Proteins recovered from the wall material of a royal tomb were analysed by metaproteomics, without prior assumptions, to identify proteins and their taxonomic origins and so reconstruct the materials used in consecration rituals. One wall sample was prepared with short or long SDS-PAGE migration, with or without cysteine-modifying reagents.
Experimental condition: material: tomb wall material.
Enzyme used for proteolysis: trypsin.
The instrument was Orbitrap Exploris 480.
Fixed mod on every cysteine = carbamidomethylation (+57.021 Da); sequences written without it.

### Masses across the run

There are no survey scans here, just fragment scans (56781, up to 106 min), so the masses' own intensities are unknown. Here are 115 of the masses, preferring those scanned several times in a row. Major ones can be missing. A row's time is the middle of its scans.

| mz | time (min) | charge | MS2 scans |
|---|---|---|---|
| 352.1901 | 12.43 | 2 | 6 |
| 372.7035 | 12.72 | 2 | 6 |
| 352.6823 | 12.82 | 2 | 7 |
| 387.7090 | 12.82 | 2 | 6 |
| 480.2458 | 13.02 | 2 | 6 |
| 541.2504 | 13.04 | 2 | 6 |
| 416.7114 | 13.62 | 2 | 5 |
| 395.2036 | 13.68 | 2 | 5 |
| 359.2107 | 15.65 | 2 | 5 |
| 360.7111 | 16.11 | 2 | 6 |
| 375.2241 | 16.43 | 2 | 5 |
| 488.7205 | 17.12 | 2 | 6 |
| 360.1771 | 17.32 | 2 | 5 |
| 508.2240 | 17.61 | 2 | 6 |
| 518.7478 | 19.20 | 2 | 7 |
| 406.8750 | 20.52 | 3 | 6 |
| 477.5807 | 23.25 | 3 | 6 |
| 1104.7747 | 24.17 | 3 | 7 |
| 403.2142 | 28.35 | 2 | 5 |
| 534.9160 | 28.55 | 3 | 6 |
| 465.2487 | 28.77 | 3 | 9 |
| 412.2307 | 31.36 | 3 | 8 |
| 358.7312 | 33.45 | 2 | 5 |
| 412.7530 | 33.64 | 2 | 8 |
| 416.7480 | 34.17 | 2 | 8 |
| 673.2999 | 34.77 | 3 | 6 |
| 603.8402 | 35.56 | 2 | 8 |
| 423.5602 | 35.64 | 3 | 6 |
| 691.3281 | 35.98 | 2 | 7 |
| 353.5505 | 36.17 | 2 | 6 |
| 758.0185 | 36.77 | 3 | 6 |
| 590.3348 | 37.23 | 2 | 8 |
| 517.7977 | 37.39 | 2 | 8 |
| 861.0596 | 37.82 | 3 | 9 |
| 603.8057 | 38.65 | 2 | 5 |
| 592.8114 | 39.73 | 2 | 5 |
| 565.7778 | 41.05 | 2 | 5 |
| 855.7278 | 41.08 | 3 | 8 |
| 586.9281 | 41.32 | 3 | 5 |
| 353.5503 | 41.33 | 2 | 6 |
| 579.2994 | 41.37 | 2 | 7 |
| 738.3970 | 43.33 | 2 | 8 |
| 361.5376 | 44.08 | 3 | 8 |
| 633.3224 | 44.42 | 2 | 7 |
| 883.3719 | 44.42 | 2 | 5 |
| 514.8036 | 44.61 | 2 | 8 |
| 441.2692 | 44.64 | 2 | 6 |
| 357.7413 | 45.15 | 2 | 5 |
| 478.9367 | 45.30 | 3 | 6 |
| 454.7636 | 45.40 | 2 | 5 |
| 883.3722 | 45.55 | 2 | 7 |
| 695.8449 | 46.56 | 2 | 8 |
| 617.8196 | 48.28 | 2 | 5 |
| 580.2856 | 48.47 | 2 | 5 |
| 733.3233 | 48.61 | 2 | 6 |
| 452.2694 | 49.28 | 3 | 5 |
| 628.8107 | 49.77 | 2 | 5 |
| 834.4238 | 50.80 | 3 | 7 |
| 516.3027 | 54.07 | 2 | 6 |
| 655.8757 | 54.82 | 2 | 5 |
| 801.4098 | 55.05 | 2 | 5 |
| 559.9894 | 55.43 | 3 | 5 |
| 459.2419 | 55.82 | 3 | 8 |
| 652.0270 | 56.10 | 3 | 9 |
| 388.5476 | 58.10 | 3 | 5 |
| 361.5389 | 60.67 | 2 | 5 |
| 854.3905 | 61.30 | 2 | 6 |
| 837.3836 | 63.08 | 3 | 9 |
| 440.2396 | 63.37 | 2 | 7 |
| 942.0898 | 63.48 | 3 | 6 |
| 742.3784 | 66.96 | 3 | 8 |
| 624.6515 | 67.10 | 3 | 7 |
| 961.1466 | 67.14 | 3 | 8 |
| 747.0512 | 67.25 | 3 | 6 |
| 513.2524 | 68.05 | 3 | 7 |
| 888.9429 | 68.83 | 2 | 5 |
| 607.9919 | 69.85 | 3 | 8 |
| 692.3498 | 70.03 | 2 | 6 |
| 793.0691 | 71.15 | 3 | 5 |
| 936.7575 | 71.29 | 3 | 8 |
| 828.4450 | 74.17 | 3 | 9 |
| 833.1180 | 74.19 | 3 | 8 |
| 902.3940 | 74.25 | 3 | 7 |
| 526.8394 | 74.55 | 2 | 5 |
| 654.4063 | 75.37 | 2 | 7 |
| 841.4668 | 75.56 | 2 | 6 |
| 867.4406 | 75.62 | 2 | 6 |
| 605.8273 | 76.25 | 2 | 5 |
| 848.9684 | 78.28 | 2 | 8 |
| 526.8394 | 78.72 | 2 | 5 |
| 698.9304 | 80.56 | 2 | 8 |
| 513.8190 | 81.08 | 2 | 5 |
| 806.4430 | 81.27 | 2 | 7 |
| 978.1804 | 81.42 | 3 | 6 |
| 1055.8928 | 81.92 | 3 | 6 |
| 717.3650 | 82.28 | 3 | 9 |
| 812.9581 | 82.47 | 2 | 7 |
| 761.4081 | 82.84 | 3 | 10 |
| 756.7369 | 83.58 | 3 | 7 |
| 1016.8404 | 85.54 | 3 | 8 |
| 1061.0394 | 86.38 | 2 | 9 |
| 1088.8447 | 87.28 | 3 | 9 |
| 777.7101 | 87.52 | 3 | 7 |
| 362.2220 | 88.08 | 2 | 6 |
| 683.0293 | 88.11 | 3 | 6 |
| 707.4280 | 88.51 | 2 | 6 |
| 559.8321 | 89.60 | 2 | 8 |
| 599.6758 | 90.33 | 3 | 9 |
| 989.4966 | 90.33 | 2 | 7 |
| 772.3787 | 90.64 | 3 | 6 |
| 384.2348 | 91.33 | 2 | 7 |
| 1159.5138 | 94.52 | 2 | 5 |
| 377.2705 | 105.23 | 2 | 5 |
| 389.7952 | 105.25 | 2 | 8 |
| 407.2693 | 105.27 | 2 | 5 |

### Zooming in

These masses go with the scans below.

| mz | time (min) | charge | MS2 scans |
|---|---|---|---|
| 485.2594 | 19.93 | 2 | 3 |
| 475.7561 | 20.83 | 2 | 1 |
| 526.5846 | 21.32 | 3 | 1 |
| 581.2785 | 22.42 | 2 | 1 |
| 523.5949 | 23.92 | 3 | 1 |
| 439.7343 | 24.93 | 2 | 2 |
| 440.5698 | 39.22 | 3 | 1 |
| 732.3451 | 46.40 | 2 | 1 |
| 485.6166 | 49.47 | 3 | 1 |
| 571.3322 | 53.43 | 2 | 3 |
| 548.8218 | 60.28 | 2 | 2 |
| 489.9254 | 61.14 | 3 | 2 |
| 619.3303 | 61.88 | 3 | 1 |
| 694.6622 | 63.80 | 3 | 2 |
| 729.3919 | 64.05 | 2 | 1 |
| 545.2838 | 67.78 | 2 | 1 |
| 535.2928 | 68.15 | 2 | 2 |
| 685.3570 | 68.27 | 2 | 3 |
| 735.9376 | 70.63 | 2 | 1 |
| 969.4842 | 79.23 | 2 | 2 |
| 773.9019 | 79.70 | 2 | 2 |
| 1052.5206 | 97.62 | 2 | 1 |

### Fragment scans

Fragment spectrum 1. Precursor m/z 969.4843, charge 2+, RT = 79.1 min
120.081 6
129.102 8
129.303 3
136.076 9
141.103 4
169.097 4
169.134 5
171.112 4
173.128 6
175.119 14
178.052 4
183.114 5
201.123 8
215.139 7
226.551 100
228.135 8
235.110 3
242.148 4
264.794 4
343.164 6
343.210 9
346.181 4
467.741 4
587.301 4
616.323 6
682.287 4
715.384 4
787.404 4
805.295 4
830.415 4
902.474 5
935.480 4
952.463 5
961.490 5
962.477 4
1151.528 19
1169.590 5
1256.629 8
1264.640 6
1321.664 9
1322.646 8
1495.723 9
Candidate sequences: {"VTLESSGLGTYDVSWPAR": "99%"}
Assignments:
m/z 136.08: Imm-Y
m/z 173.13: a2
m/z 175.12: y1
m/z 183.11: b2-H2O
m/z 201.12: b2
m/z 228.14: int(GLG)
m/z 343.21: y3
m/z 616.32: y5
m/z 715.38: y6
m/z 787.40: b8
m/z 830.42: y7
m/z 1151.53: y10
m/z 1264.64: y11
m/z 1321.66: y12
m/z 1322.65: b13
m/z 1495.72: y14

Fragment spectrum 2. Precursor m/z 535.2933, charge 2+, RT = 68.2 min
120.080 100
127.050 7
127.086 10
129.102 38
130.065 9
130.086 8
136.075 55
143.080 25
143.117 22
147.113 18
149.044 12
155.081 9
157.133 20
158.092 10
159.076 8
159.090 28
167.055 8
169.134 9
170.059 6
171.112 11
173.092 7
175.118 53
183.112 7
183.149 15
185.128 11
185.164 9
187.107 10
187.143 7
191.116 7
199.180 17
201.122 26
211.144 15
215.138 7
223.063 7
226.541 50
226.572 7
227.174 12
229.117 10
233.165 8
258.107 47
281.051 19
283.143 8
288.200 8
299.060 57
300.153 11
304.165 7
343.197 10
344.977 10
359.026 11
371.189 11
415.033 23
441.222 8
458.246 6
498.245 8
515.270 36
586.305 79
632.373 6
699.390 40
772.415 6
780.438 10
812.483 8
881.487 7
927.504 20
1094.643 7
Candidate sequences: {"AADLLAGPWR": "99%"}
Assignments:
m/z 143.08: b2
m/z 158.09: y1-NH3
m/z 159.09: Imm-W
m/z 175.12: y1
m/z 258.11: b3
m/z 300.15: int(ADL)
m/z 343.20: a4
m/z 371.19: b4
m/z 441.22: y3-NH3
m/z 458.25: y3
m/z 498.25: y4-NH3
m/z 515.27: y4
m/z 586.31: y5
m/z 699.39: y6
m/z 812.48: y7
m/z 927.50: y8

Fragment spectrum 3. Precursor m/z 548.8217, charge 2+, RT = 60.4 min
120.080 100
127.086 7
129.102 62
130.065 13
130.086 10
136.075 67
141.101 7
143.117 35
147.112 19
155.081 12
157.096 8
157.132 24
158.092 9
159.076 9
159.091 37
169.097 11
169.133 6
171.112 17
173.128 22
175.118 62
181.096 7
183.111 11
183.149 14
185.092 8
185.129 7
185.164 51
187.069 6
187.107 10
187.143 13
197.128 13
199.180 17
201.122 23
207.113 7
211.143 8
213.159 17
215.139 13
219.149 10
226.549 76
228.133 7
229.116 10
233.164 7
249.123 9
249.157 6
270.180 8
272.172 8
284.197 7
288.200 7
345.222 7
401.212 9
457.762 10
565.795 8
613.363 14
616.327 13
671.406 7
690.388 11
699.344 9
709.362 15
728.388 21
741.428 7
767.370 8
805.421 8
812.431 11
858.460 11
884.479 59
Candidate sequences: {"VIGVDLVPER": "99%"}
Assignments:
m/z 158.09: y1-NH3
m/z 175.12: y1
m/z 185.16: a2
m/z 213.16: b2
m/z 270.18: b3
m/z 401.21: y3
m/z 613.36: y5
m/z 728.39: y6
m/z 884.48: y8

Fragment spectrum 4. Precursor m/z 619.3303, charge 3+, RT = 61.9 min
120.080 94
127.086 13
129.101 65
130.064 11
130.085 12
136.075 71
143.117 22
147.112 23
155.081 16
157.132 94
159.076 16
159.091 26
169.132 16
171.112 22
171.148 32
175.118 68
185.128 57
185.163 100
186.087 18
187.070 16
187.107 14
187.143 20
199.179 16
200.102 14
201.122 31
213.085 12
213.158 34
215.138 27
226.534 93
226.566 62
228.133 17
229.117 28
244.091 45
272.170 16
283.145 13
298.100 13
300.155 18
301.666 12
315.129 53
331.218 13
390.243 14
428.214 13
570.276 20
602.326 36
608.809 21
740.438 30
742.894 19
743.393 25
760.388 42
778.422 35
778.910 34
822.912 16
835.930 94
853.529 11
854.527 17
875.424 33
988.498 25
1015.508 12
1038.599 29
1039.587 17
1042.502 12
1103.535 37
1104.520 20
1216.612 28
Candidate sequences: {"LVDQALLDLDGTPDKSR": "99%"}
Assignments:
m/z 175.12: y1
m/z 185.16: a2
m/z 213.16: b2
m/z 301.67: y5++
m/z 315.13: int(DQA)
m/z 390.24: y3
m/z 428.21: int(DQAL)
m/z 602.33: y5
m/z 608.81: y11++
m/z 760.39: y7
m/z 875.42: y8
m/z 988.50: y9
m/z 1103.54: y10
m/z 1216.61: y11

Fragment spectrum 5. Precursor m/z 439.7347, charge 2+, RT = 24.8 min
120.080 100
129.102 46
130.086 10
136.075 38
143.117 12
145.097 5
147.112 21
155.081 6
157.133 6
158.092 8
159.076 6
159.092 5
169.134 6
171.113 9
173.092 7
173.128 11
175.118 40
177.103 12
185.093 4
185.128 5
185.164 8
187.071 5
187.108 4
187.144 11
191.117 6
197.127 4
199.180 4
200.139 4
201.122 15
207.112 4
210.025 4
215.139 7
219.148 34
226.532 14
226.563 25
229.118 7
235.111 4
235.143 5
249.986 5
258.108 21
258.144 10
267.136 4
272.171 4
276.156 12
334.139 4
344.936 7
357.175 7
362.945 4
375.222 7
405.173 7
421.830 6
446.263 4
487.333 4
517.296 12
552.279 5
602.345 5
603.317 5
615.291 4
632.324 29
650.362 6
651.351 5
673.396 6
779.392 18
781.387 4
Candidate sequences: {"VFDAAVEK": "75%", "VDFAAVEK": "25%"}
The fragments do not clearly separate these candidates.
Assignments, taking the likeliest candidate:
m/z 120.08: Imm-F
m/z 129.10: y1-H2O
m/z 130.09: y1-NH3
m/z 147.11: y1
m/z 219.15: a2
m/z 258.11: int(DAA)
m/z 258.14: y2-H2O
m/z 276.16: y2
m/z 334.14: int(FDA)
m/z 357.18: int(DAAV)
m/z 375.22: y3
m/z 405.17: int(FDAA)
m/z 446.26: y4
m/z 517.30: y5
m/z 603.32: b6
m/z 615.29: y6-NH3
m/z 632.32: y6
m/z 779.39: y7

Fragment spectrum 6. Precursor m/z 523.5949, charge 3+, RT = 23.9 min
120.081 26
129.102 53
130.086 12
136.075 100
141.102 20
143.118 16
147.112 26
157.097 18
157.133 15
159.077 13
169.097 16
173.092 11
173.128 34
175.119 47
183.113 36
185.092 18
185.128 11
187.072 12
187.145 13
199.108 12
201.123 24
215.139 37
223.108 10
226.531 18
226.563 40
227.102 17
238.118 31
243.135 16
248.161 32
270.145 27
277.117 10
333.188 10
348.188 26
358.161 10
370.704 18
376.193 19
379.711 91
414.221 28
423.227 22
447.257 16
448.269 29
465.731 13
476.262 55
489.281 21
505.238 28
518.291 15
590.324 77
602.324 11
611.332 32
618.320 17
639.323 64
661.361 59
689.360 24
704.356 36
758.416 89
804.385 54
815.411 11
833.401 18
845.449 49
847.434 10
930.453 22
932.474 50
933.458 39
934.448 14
Candidate sequences: {"LTTAPYGPEPHETR": "85%"}
Assignments:
m/z 136.08: Imm-Y
m/z 175.12: y1
m/z 187.15: a2
m/z 215.14: b2
m/z 639.32: y5
m/z 704.36: b7
m/z 930.45: b9
Looks chimeric with: LSSPATLNSR (2+, m/z 523.28): b2 201.12, y3 376.19, y4 489.28, y5 590.32, y6 661.36, y7 758.42, y8 845.45, y9 932.47

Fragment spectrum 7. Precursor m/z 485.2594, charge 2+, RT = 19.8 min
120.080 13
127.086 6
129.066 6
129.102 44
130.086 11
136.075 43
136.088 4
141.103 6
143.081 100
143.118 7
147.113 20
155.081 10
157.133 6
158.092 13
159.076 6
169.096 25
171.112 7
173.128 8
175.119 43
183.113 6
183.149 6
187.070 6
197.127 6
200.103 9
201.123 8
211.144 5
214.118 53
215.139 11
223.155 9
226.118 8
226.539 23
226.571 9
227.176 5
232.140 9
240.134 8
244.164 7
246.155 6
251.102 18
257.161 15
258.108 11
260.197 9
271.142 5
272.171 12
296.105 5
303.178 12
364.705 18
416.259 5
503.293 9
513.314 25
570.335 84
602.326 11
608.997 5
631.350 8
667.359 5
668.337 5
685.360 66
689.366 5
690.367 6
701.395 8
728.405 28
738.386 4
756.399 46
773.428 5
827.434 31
Candidate sequences: {"AAAADGPLAGR": "99%"}
Assignments:
m/z 127.09: int(GP-CO)
m/z 129.07: int(AG)
m/z 143.08: b2
m/z 155.08: int(GP)
m/z 158.09: y1-NH3
m/z 159.08: int(AD-CO)
m/z 175.12: y1
m/z 183.15: int(PL-CO)
m/z 187.07: int(AD)
m/z 211.14: int(PL)
m/z 214.12: b3
m/z 232.14: y2
m/z 257.16: y5++
m/z 258.11: int(AAD)
m/z 303.18: y3
m/z 416.26: y4
m/z 513.31: y5
m/z 570.34: y6
m/z 668.34: y7-NH3
m/z 685.36: y7
m/z 756.40: y8
m/z 827.43: y9

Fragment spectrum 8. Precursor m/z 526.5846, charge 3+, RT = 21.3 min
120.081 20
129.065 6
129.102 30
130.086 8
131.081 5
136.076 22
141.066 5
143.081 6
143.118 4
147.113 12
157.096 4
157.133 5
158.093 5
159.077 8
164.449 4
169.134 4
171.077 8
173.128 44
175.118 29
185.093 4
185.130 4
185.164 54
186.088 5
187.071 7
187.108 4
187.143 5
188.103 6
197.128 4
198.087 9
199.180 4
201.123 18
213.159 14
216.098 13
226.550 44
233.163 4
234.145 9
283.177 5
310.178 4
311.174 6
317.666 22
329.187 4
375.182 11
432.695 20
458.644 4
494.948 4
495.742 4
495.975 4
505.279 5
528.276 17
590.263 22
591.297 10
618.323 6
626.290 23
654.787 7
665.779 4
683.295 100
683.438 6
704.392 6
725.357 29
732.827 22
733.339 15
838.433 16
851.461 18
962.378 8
Candidate sequences: {"IVGESLDDDERSSR": "99%"}
Assignments:
m/z 158.09: y1-NH3
m/z 175.12: y1
m/z 185.16: a2
m/z 213.16: b2
m/z 317.67: y5++
m/z 375.18: y6++
m/z 432.70: y7++
m/z 505.28: y4
m/z 590.26: y10++
m/z 654.79: y11++
m/z 683.30: y12++
m/z 732.83: y13++
m/z 962.38: y8-NH3

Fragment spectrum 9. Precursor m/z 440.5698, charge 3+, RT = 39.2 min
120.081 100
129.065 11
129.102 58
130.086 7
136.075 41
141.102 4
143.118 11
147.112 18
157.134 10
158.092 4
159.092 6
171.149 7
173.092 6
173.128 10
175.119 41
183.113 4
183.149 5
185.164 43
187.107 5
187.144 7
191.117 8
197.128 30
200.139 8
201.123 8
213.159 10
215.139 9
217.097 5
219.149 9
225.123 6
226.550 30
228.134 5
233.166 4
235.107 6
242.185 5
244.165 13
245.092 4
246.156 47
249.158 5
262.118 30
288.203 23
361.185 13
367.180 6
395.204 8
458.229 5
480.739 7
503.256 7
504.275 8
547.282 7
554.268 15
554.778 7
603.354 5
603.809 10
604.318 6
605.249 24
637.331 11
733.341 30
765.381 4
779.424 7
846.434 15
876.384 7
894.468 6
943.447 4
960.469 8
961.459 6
Candidate sequences: {"IVFNIKEDDAR": "99%"}
Assignments:
m/z 120.08: Imm-F
m/z 158.09: y1-NH3
m/z 175.12: y1
m/z 185.16: a2
m/z 200.14: int(NI-CO)
m/z 213.16: b2
m/z 228.13: int(NI)
m/z 242.19: int(IK)
m/z 246.16: y2
m/z 262.12: int(FN)
m/z 361.19: y3
m/z 367.18: y6++
m/z 480.74: y8++
m/z 554.27: y9++
m/z 603.81: y10++
m/z 605.25: y5
m/z 733.34: y6
m/z 846.43: y7
m/z 943.45: y8-NH3
m/z 960.47: y8

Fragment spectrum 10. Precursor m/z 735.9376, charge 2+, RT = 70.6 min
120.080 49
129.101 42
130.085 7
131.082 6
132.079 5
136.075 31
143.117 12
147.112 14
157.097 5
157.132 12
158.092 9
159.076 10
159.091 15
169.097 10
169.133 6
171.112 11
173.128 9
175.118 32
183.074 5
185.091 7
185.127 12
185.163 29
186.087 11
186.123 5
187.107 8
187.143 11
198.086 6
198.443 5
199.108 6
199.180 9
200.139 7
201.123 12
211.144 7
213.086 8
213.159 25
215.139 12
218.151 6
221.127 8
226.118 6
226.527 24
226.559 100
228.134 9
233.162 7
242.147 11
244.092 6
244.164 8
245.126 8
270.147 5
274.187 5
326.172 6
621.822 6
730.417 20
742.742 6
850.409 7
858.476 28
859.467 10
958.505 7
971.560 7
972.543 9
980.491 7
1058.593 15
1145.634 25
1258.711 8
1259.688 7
Candidate sequences: {"VLLSSLQGAAATAIR": "99%"}
Assignments:
m/z 158.09: y1-NH3
m/z 175.12: y1
m/z 185.16: a2
m/z 213.16: b2
m/z 730.42: y8
m/z 858.48: y9
m/z 971.56: y10
m/z 1058.59: y11
m/z 1145.63: y12
m/z 1258.71: y13

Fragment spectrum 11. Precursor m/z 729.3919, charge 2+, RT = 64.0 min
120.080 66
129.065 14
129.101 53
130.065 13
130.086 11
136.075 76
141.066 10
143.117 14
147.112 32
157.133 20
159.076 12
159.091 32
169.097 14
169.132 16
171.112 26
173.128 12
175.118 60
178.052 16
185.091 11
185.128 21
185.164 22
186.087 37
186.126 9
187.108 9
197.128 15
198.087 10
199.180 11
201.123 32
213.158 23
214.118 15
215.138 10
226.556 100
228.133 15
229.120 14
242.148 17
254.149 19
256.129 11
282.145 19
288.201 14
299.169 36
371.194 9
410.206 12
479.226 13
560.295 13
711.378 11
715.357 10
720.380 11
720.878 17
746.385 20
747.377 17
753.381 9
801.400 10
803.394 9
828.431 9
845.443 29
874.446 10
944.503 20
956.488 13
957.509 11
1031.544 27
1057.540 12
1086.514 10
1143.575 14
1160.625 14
Candidate sequences: {"QGLQSVVWNEAVK": "99%"}
Assignments:
m/z 129.10: y1-H2O
m/z 130.09: y1-NH3
m/z 147.11: y1
m/z 159.09: Imm-W
m/z 186.09: b2
m/z 282.15: b3-NH3
m/z 299.17: b3
m/z 410.21: b4-NH3
m/z 560.30: y5
m/z 720.38: p-H2O++
m/z 720.88: p-NH3++
m/z 746.39: y6
m/z 828.43: y7-NH3
m/z 845.44: y7
m/z 944.50: y8
m/z 1031.54: y9

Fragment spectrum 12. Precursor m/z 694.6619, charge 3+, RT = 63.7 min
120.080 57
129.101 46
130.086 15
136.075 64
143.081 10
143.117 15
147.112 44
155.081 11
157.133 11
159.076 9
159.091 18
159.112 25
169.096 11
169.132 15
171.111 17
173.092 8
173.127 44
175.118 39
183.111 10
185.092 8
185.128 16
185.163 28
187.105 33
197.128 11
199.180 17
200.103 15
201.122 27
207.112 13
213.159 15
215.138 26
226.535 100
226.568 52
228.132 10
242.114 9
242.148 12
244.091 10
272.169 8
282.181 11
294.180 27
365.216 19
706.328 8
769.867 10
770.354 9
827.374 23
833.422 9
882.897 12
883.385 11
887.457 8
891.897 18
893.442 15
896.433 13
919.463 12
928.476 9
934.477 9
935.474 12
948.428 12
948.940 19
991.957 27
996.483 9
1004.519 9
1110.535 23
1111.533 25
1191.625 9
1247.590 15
Candidate sequences: {"VSLEDGAYHDVDSSELAFK": "99%"}
Assignments:
m/z 120.08: Imm-F
m/z 129.10: y1-H2O
m/z 130.09: y1-NH3
m/z 136.08: Imm-Y
m/z 147.11: y1
m/z 159.11: a2
m/z 169.10: b2-H2O
m/z 183.11: y3++
m/z 187.11: b2
m/z 244.09: int(DGA)
m/z 282.18: b3-H2O
m/z 294.18: y2
m/z 365.22: y3
m/z 769.87: y14++
m/z 827.37: y15++
m/z 882.90: y16-H2O++
m/z 883.39: y16-NH3++
m/z 891.90: y16++
m/z 896.43: y8
m/z 948.43: y17++
m/z 991.96: y18++
m/z 1110.54: y10
m/z 1111.53: y10 13C
m/z 1247.59: y11

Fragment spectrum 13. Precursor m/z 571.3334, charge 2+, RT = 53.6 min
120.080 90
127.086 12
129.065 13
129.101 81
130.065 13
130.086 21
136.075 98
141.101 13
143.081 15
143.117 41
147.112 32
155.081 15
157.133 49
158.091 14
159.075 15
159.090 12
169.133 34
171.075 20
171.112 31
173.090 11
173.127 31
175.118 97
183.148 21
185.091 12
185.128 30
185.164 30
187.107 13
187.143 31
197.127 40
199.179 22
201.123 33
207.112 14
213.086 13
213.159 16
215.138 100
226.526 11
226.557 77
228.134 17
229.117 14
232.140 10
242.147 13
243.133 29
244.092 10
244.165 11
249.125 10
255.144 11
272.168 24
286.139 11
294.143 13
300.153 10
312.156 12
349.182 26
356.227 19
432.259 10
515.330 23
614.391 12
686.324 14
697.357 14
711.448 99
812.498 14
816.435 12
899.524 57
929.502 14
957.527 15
Candidate sequences: {"ELSTPVLQVR": "99%"}
Assignments:
m/z 158.09: y1-NH3
m/z 175.12: y1
m/z 215.14: a2
m/z 243.13: b2
m/z 286.14: int(STP)
m/z 312.16: b3-H2O
m/z 356.23: y6++
m/z 515.33: y4
m/z 614.39: y5
m/z 711.45: y6
m/z 812.50: y7
m/z 899.52: y8

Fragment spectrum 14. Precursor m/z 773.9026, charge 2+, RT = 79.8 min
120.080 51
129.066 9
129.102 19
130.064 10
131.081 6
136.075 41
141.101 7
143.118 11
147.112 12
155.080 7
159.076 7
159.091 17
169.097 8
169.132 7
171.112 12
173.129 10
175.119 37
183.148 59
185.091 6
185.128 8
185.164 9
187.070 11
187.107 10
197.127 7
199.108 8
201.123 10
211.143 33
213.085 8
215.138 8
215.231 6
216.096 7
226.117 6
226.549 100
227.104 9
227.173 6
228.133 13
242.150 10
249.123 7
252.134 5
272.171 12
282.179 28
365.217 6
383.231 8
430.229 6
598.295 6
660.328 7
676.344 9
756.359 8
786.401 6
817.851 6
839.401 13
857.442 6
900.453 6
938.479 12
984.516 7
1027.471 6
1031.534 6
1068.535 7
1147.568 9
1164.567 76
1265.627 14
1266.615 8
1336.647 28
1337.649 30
Candidate sequences: {"PIATPEVYAEMLGR": "99%"}
Assignments:
m/z 136.08: Imm-Y
m/z 143.12: int(LG-CO)
m/z 171.11: int(LG)
m/z 175.12: y1
m/z 183.15: a2
m/z 185.13: int(IA)
m/z 199.11: int(TP)
m/z 211.14: b2
m/z 227.10: int(PE)
m/z 282.18: b3
m/z 365.22: b4-H2O
m/z 383.23: b4
m/z 660.33: y12-NH3++
m/z 676.34: y6
m/z 839.40: y7
m/z 938.48: y8
m/z 1147.57: y10-NH3
m/z 1164.57: y10
m/z 1265.63: y11
m/z 1336.65: y12
m/z 1337.65: y12 13C

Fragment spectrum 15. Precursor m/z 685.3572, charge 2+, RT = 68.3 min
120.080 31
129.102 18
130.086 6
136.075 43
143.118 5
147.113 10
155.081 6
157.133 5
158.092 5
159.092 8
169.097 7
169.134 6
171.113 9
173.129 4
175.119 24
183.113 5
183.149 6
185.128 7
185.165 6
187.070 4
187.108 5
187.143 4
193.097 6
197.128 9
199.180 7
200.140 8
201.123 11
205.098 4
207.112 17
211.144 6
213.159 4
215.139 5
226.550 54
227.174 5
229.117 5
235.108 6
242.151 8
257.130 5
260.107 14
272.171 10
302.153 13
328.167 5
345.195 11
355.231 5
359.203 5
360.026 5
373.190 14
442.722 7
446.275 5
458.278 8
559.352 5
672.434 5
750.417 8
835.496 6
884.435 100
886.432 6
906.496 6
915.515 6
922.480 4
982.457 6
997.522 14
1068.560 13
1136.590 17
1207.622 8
Candidate sequences: {"LGMALPNQWSPR": "99%"}
Assignments:
m/z 143.12: a2
m/z 158.09: y1-NH3
m/z 159.09: Imm-W
m/z 171.11: b2
m/z 175.12: y1
m/z 260.11: int(GMA)
m/z 272.17: y2
m/z 302.15: b3
m/z 345.20: a4
m/z 359.20: y3
m/z 373.19: b4
m/z 442.72: y7++
m/z 884.44: y7
m/z 997.52: y8
m/z 1068.56: y9

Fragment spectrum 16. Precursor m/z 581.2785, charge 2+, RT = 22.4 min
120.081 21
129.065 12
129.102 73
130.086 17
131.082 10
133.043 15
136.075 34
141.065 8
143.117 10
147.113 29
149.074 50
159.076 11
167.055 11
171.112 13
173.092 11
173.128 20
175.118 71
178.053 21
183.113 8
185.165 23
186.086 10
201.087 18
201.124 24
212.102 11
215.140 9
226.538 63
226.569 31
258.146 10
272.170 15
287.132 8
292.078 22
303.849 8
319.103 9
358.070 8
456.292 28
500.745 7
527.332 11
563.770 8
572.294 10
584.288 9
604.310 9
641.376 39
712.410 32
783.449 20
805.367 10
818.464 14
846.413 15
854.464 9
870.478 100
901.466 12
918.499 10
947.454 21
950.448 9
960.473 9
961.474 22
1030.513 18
Candidate sequences: {"MCSAANAPLAR": "99%"}
Assignments:
m/z 133.04: Imm-C(cam)
m/z 175.12: y1
m/z 292.08: b2
m/z 456.29: y4
m/z 527.33: y5
m/z 641.38: y6
m/z 712.41: y7
m/z 783.45: y8
m/z 870.48: y9
m/z 1030.51: y10

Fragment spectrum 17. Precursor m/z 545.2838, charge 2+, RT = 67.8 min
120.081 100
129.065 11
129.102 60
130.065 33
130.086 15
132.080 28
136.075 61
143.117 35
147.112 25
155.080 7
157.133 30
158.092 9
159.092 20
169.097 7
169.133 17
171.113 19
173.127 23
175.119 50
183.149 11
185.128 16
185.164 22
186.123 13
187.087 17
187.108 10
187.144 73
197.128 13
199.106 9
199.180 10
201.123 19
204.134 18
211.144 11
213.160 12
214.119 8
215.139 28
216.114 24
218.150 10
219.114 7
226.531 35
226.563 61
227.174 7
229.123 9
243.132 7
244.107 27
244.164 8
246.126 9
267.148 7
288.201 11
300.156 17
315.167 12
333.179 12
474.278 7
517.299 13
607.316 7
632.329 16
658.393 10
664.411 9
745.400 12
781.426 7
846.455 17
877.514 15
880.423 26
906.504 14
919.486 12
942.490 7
Candidate sequences: {"GWTIDALEGK": "99%"}
Assignments:
m/z 129.10: y1-H2O
m/z 130.09: y1-NH3
m/z 147.11: y1
m/z 159.09: Imm-W
m/z 186.12: y2-H2O
m/z 187.11: y2-NH3
m/z 204.13: y2
m/z 216.11: a2
m/z 244.11: b2
m/z 315.17: y3-H2O
m/z 333.18: y3
m/z 517.30: y5
m/z 632.33: y6
m/z 745.40: y7
m/z 846.46: y8

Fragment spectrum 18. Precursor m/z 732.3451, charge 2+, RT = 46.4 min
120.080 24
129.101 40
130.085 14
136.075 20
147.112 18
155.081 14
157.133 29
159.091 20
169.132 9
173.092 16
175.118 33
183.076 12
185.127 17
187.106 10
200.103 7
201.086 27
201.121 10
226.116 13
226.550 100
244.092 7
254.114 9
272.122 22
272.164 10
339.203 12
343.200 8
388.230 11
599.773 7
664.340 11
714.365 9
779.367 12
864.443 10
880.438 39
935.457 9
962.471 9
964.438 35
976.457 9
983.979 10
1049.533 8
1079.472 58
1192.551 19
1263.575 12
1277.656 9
Candidate sequences: {"EAAIDGQDFEAAAR": "99%"}
Assignments:
m/z 120.08: Imm-F
m/z 173.09: a2
m/z 175.12: y1
m/z 183.08: b2-H2O
m/z 201.09: b2
m/z 254.11: b3-H2O
m/z 272.12: b3
m/z 388.23: y4
m/z 664.34: y6
m/z 779.37: y7
m/z 964.44: y9
m/z 1079.47: y10
m/z 1192.55: y11
m/z 1263.58: y12

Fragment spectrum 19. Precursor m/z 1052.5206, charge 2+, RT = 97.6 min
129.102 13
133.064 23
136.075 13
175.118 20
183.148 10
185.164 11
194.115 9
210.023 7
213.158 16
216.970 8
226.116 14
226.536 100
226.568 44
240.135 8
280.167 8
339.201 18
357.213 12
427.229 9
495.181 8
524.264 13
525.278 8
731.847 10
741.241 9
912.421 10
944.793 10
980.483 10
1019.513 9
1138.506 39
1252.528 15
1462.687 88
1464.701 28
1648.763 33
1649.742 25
Candidate sequences: {"VLGSVGEPINPEAWMWYR": "90%"}
Assignments:
m/z 136.08: Imm-Y
m/z 175.12: y1
m/z 185.16: a2
m/z 213.16: b2
m/z 339.20: b4-H2O
m/z 357.21: b4
m/z 524.26: y3
m/z 731.85: y11++
m/z 912.42: y6
m/z 1138.51: y8
m/z 1462.69: y11
m/z 1648.76: y13

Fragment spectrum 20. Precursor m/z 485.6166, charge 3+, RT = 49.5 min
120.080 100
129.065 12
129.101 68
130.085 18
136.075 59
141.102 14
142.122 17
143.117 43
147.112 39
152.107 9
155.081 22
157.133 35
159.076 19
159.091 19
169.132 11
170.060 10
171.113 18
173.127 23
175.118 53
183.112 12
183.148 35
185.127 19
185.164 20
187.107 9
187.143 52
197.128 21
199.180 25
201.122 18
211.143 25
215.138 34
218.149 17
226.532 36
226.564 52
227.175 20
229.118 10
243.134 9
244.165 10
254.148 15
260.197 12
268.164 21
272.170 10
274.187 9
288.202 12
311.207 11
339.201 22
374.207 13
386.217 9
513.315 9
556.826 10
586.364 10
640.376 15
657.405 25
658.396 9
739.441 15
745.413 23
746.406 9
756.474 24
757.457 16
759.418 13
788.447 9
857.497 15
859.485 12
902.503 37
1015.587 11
Candidate sequences: {"ITGAPLYVVHVSAK": "50%", "LTGAPLYVVHVSAK": "50%"}
The sequence fits with Ile and with Leu.
Assignments, taking the likeliest candidate:
m/z 129.10: y1-H2O
m/z 130.09: y1-NH3
m/z 136.08: Imm-Y
m/z 147.11: y1
m/z 187.14: a2
m/z 197.13: b2-H2O
m/z 201.12: y2-NH3
m/z 215.14: b2
m/z 218.15: y2
m/z 244.17: a3
m/z 254.15: b3-H2O
m/z 339.20: int(GAPL)
m/z 374.21: int(PLY)
m/z 556.83: y10++
m/z 640.38: y6
m/z 739.44: y7
m/z 902.50: y8
m/z 1015.59: y9

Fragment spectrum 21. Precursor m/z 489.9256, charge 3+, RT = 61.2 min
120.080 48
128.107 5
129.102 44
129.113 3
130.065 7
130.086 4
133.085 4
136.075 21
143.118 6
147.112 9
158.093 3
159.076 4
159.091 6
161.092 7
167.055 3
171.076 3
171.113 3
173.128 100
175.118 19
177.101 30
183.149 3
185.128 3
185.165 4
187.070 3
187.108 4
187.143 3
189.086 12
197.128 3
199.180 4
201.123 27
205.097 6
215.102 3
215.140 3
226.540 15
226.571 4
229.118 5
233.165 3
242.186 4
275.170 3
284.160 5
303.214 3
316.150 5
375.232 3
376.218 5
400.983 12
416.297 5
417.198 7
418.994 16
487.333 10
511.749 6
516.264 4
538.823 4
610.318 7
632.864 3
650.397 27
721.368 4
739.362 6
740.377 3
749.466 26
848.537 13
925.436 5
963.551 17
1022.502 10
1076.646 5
Candidate sequences: {"GFLKPWEAYTGAK": "99%"}
Assignments:
m/z 120.08: Imm-F
m/z 129.10: y1-H2O
m/z 130.09: y1-NH3
m/z 136.08: Imm-Y
m/z 147.11: y1
m/z 159.09: Imm-W
m/z 177.10: a2
m/z 201.12: y2-NH3
m/z 205.10: b2
m/z 275.17: y3
m/z 376.22: y4
m/z 511.75: y9++
m/z 610.32: y6
m/z 739.36: y7
m/z 925.44: y8
m/z 1022.50: y9

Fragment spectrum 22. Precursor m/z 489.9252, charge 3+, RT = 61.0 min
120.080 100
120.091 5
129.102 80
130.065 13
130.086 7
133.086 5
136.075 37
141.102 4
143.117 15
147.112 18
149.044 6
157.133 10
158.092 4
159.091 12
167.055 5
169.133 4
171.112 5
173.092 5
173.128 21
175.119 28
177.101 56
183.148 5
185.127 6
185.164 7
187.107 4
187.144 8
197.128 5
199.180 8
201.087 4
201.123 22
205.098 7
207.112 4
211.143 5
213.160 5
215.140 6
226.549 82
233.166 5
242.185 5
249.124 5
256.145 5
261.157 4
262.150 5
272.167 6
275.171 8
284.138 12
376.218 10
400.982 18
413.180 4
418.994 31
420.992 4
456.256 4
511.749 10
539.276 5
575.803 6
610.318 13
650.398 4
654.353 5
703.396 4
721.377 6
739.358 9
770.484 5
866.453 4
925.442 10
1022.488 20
The same precursor as scan 21 and at about the same time. Shared peaks include scan 21's y1, y3, y4, y6, y7, y8, y9 and y9++.
Candidate sequences: {"GFLKPWEAYTGAK": "99%"}
Assignments:
m/z 120.08: Imm-F
m/z 129.10: y1-H2O
m/z 130.09: y1-NH3
m/z 136.08: Imm-Y
m/z 147.11: y1
m/z 159.09: Imm-W
m/z 173.09: int(EA-CO)
m/z 177.10: a2
m/z 201.09: int(EA)
m/z 201.12: y2-NH3
m/z 205.10: b2
m/z 233.17: int(FL-CO)
m/z 242.19: int(LK)
m/z 256.15: int(PW-CO)
m/z 261.16: int(FL)
m/z 272.17: b5++
m/z 275.17: y3
m/z 284.14: int(PW)
m/z 376.22: y4
m/z 413.18: int(PWE)
m/z 511.75: y9++
m/z 539.28: y5
m/z 575.80: y10++
m/z 610.32: y6
m/z 739.36: y7
m/z 925.44: y8
m/z 1022.49: y9

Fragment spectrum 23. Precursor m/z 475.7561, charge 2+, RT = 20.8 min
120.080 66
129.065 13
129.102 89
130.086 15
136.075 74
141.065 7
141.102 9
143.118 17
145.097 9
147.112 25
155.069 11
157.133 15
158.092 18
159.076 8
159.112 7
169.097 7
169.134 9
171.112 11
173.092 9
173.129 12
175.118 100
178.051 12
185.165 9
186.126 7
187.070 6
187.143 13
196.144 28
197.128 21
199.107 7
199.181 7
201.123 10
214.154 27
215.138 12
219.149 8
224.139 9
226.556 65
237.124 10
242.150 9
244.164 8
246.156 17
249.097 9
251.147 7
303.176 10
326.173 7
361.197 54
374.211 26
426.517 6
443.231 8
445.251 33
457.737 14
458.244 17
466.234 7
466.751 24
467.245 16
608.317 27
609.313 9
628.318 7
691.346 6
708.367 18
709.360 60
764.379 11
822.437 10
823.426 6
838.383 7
Candidate sequences: {"QLTYAAAGR": "99%"}
Assignments:
m/z 136.08: Imm-Y
m/z 158.09: y1-NH3
m/z 175.12: y1
m/z 214.15: a2
m/z 224.14: b2-H2O
m/z 242.15: b2
m/z 303.18: y3
m/z 326.17: b3-NH3
m/z 374.21: y4
m/z 445.25: y5
m/z 466.75: p-H2O++
m/z 467.25: p-NH3++
m/z 608.32: y6
m/z 691.35: y7-H2O
m/z 709.36: y7
m/z 822.44: y8

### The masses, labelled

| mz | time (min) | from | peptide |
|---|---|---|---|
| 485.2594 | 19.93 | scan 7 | AAAADGPLAGR |
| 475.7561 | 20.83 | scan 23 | QLTYAAAGR |
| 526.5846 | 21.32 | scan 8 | IVGESLDDDERSSR |
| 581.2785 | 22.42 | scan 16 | MCSAANAPLAR |
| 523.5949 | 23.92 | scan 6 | LTTAPYGPEPHETR |
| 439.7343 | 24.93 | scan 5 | VFDAAVEK (uncertain) |
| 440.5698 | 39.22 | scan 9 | IVFNIKEDDAR |
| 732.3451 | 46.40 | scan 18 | EAAIDGQDFEAAAR |
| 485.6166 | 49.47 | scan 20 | ITGAPLYVVHVSAK (I or L uncertain) |
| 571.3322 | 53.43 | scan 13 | ELSTPVLQVR |
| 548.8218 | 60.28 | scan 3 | VIGVDLVPER |
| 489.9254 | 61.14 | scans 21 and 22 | GFLKPWEAYTGAK |
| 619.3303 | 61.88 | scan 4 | LVDQALLDLDGTPDKSR |
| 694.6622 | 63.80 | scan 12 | VSLEDGAYHDVDSSELAFK |
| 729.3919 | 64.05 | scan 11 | QGLQSVVWNEAVK |
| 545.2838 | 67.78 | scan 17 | GWTIDALEGK |
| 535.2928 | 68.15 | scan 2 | AADLLAGPWR |
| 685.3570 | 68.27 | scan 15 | LGMALPNQWSPR |
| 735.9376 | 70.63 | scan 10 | VLLSSLQGAAATAIR |
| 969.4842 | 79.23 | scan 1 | VTLESSGLGTYDVSWPAR |
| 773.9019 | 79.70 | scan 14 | PIATPEVYAEMLGR |
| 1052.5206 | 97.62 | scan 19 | VLGSVGEPINPEAWMWYR |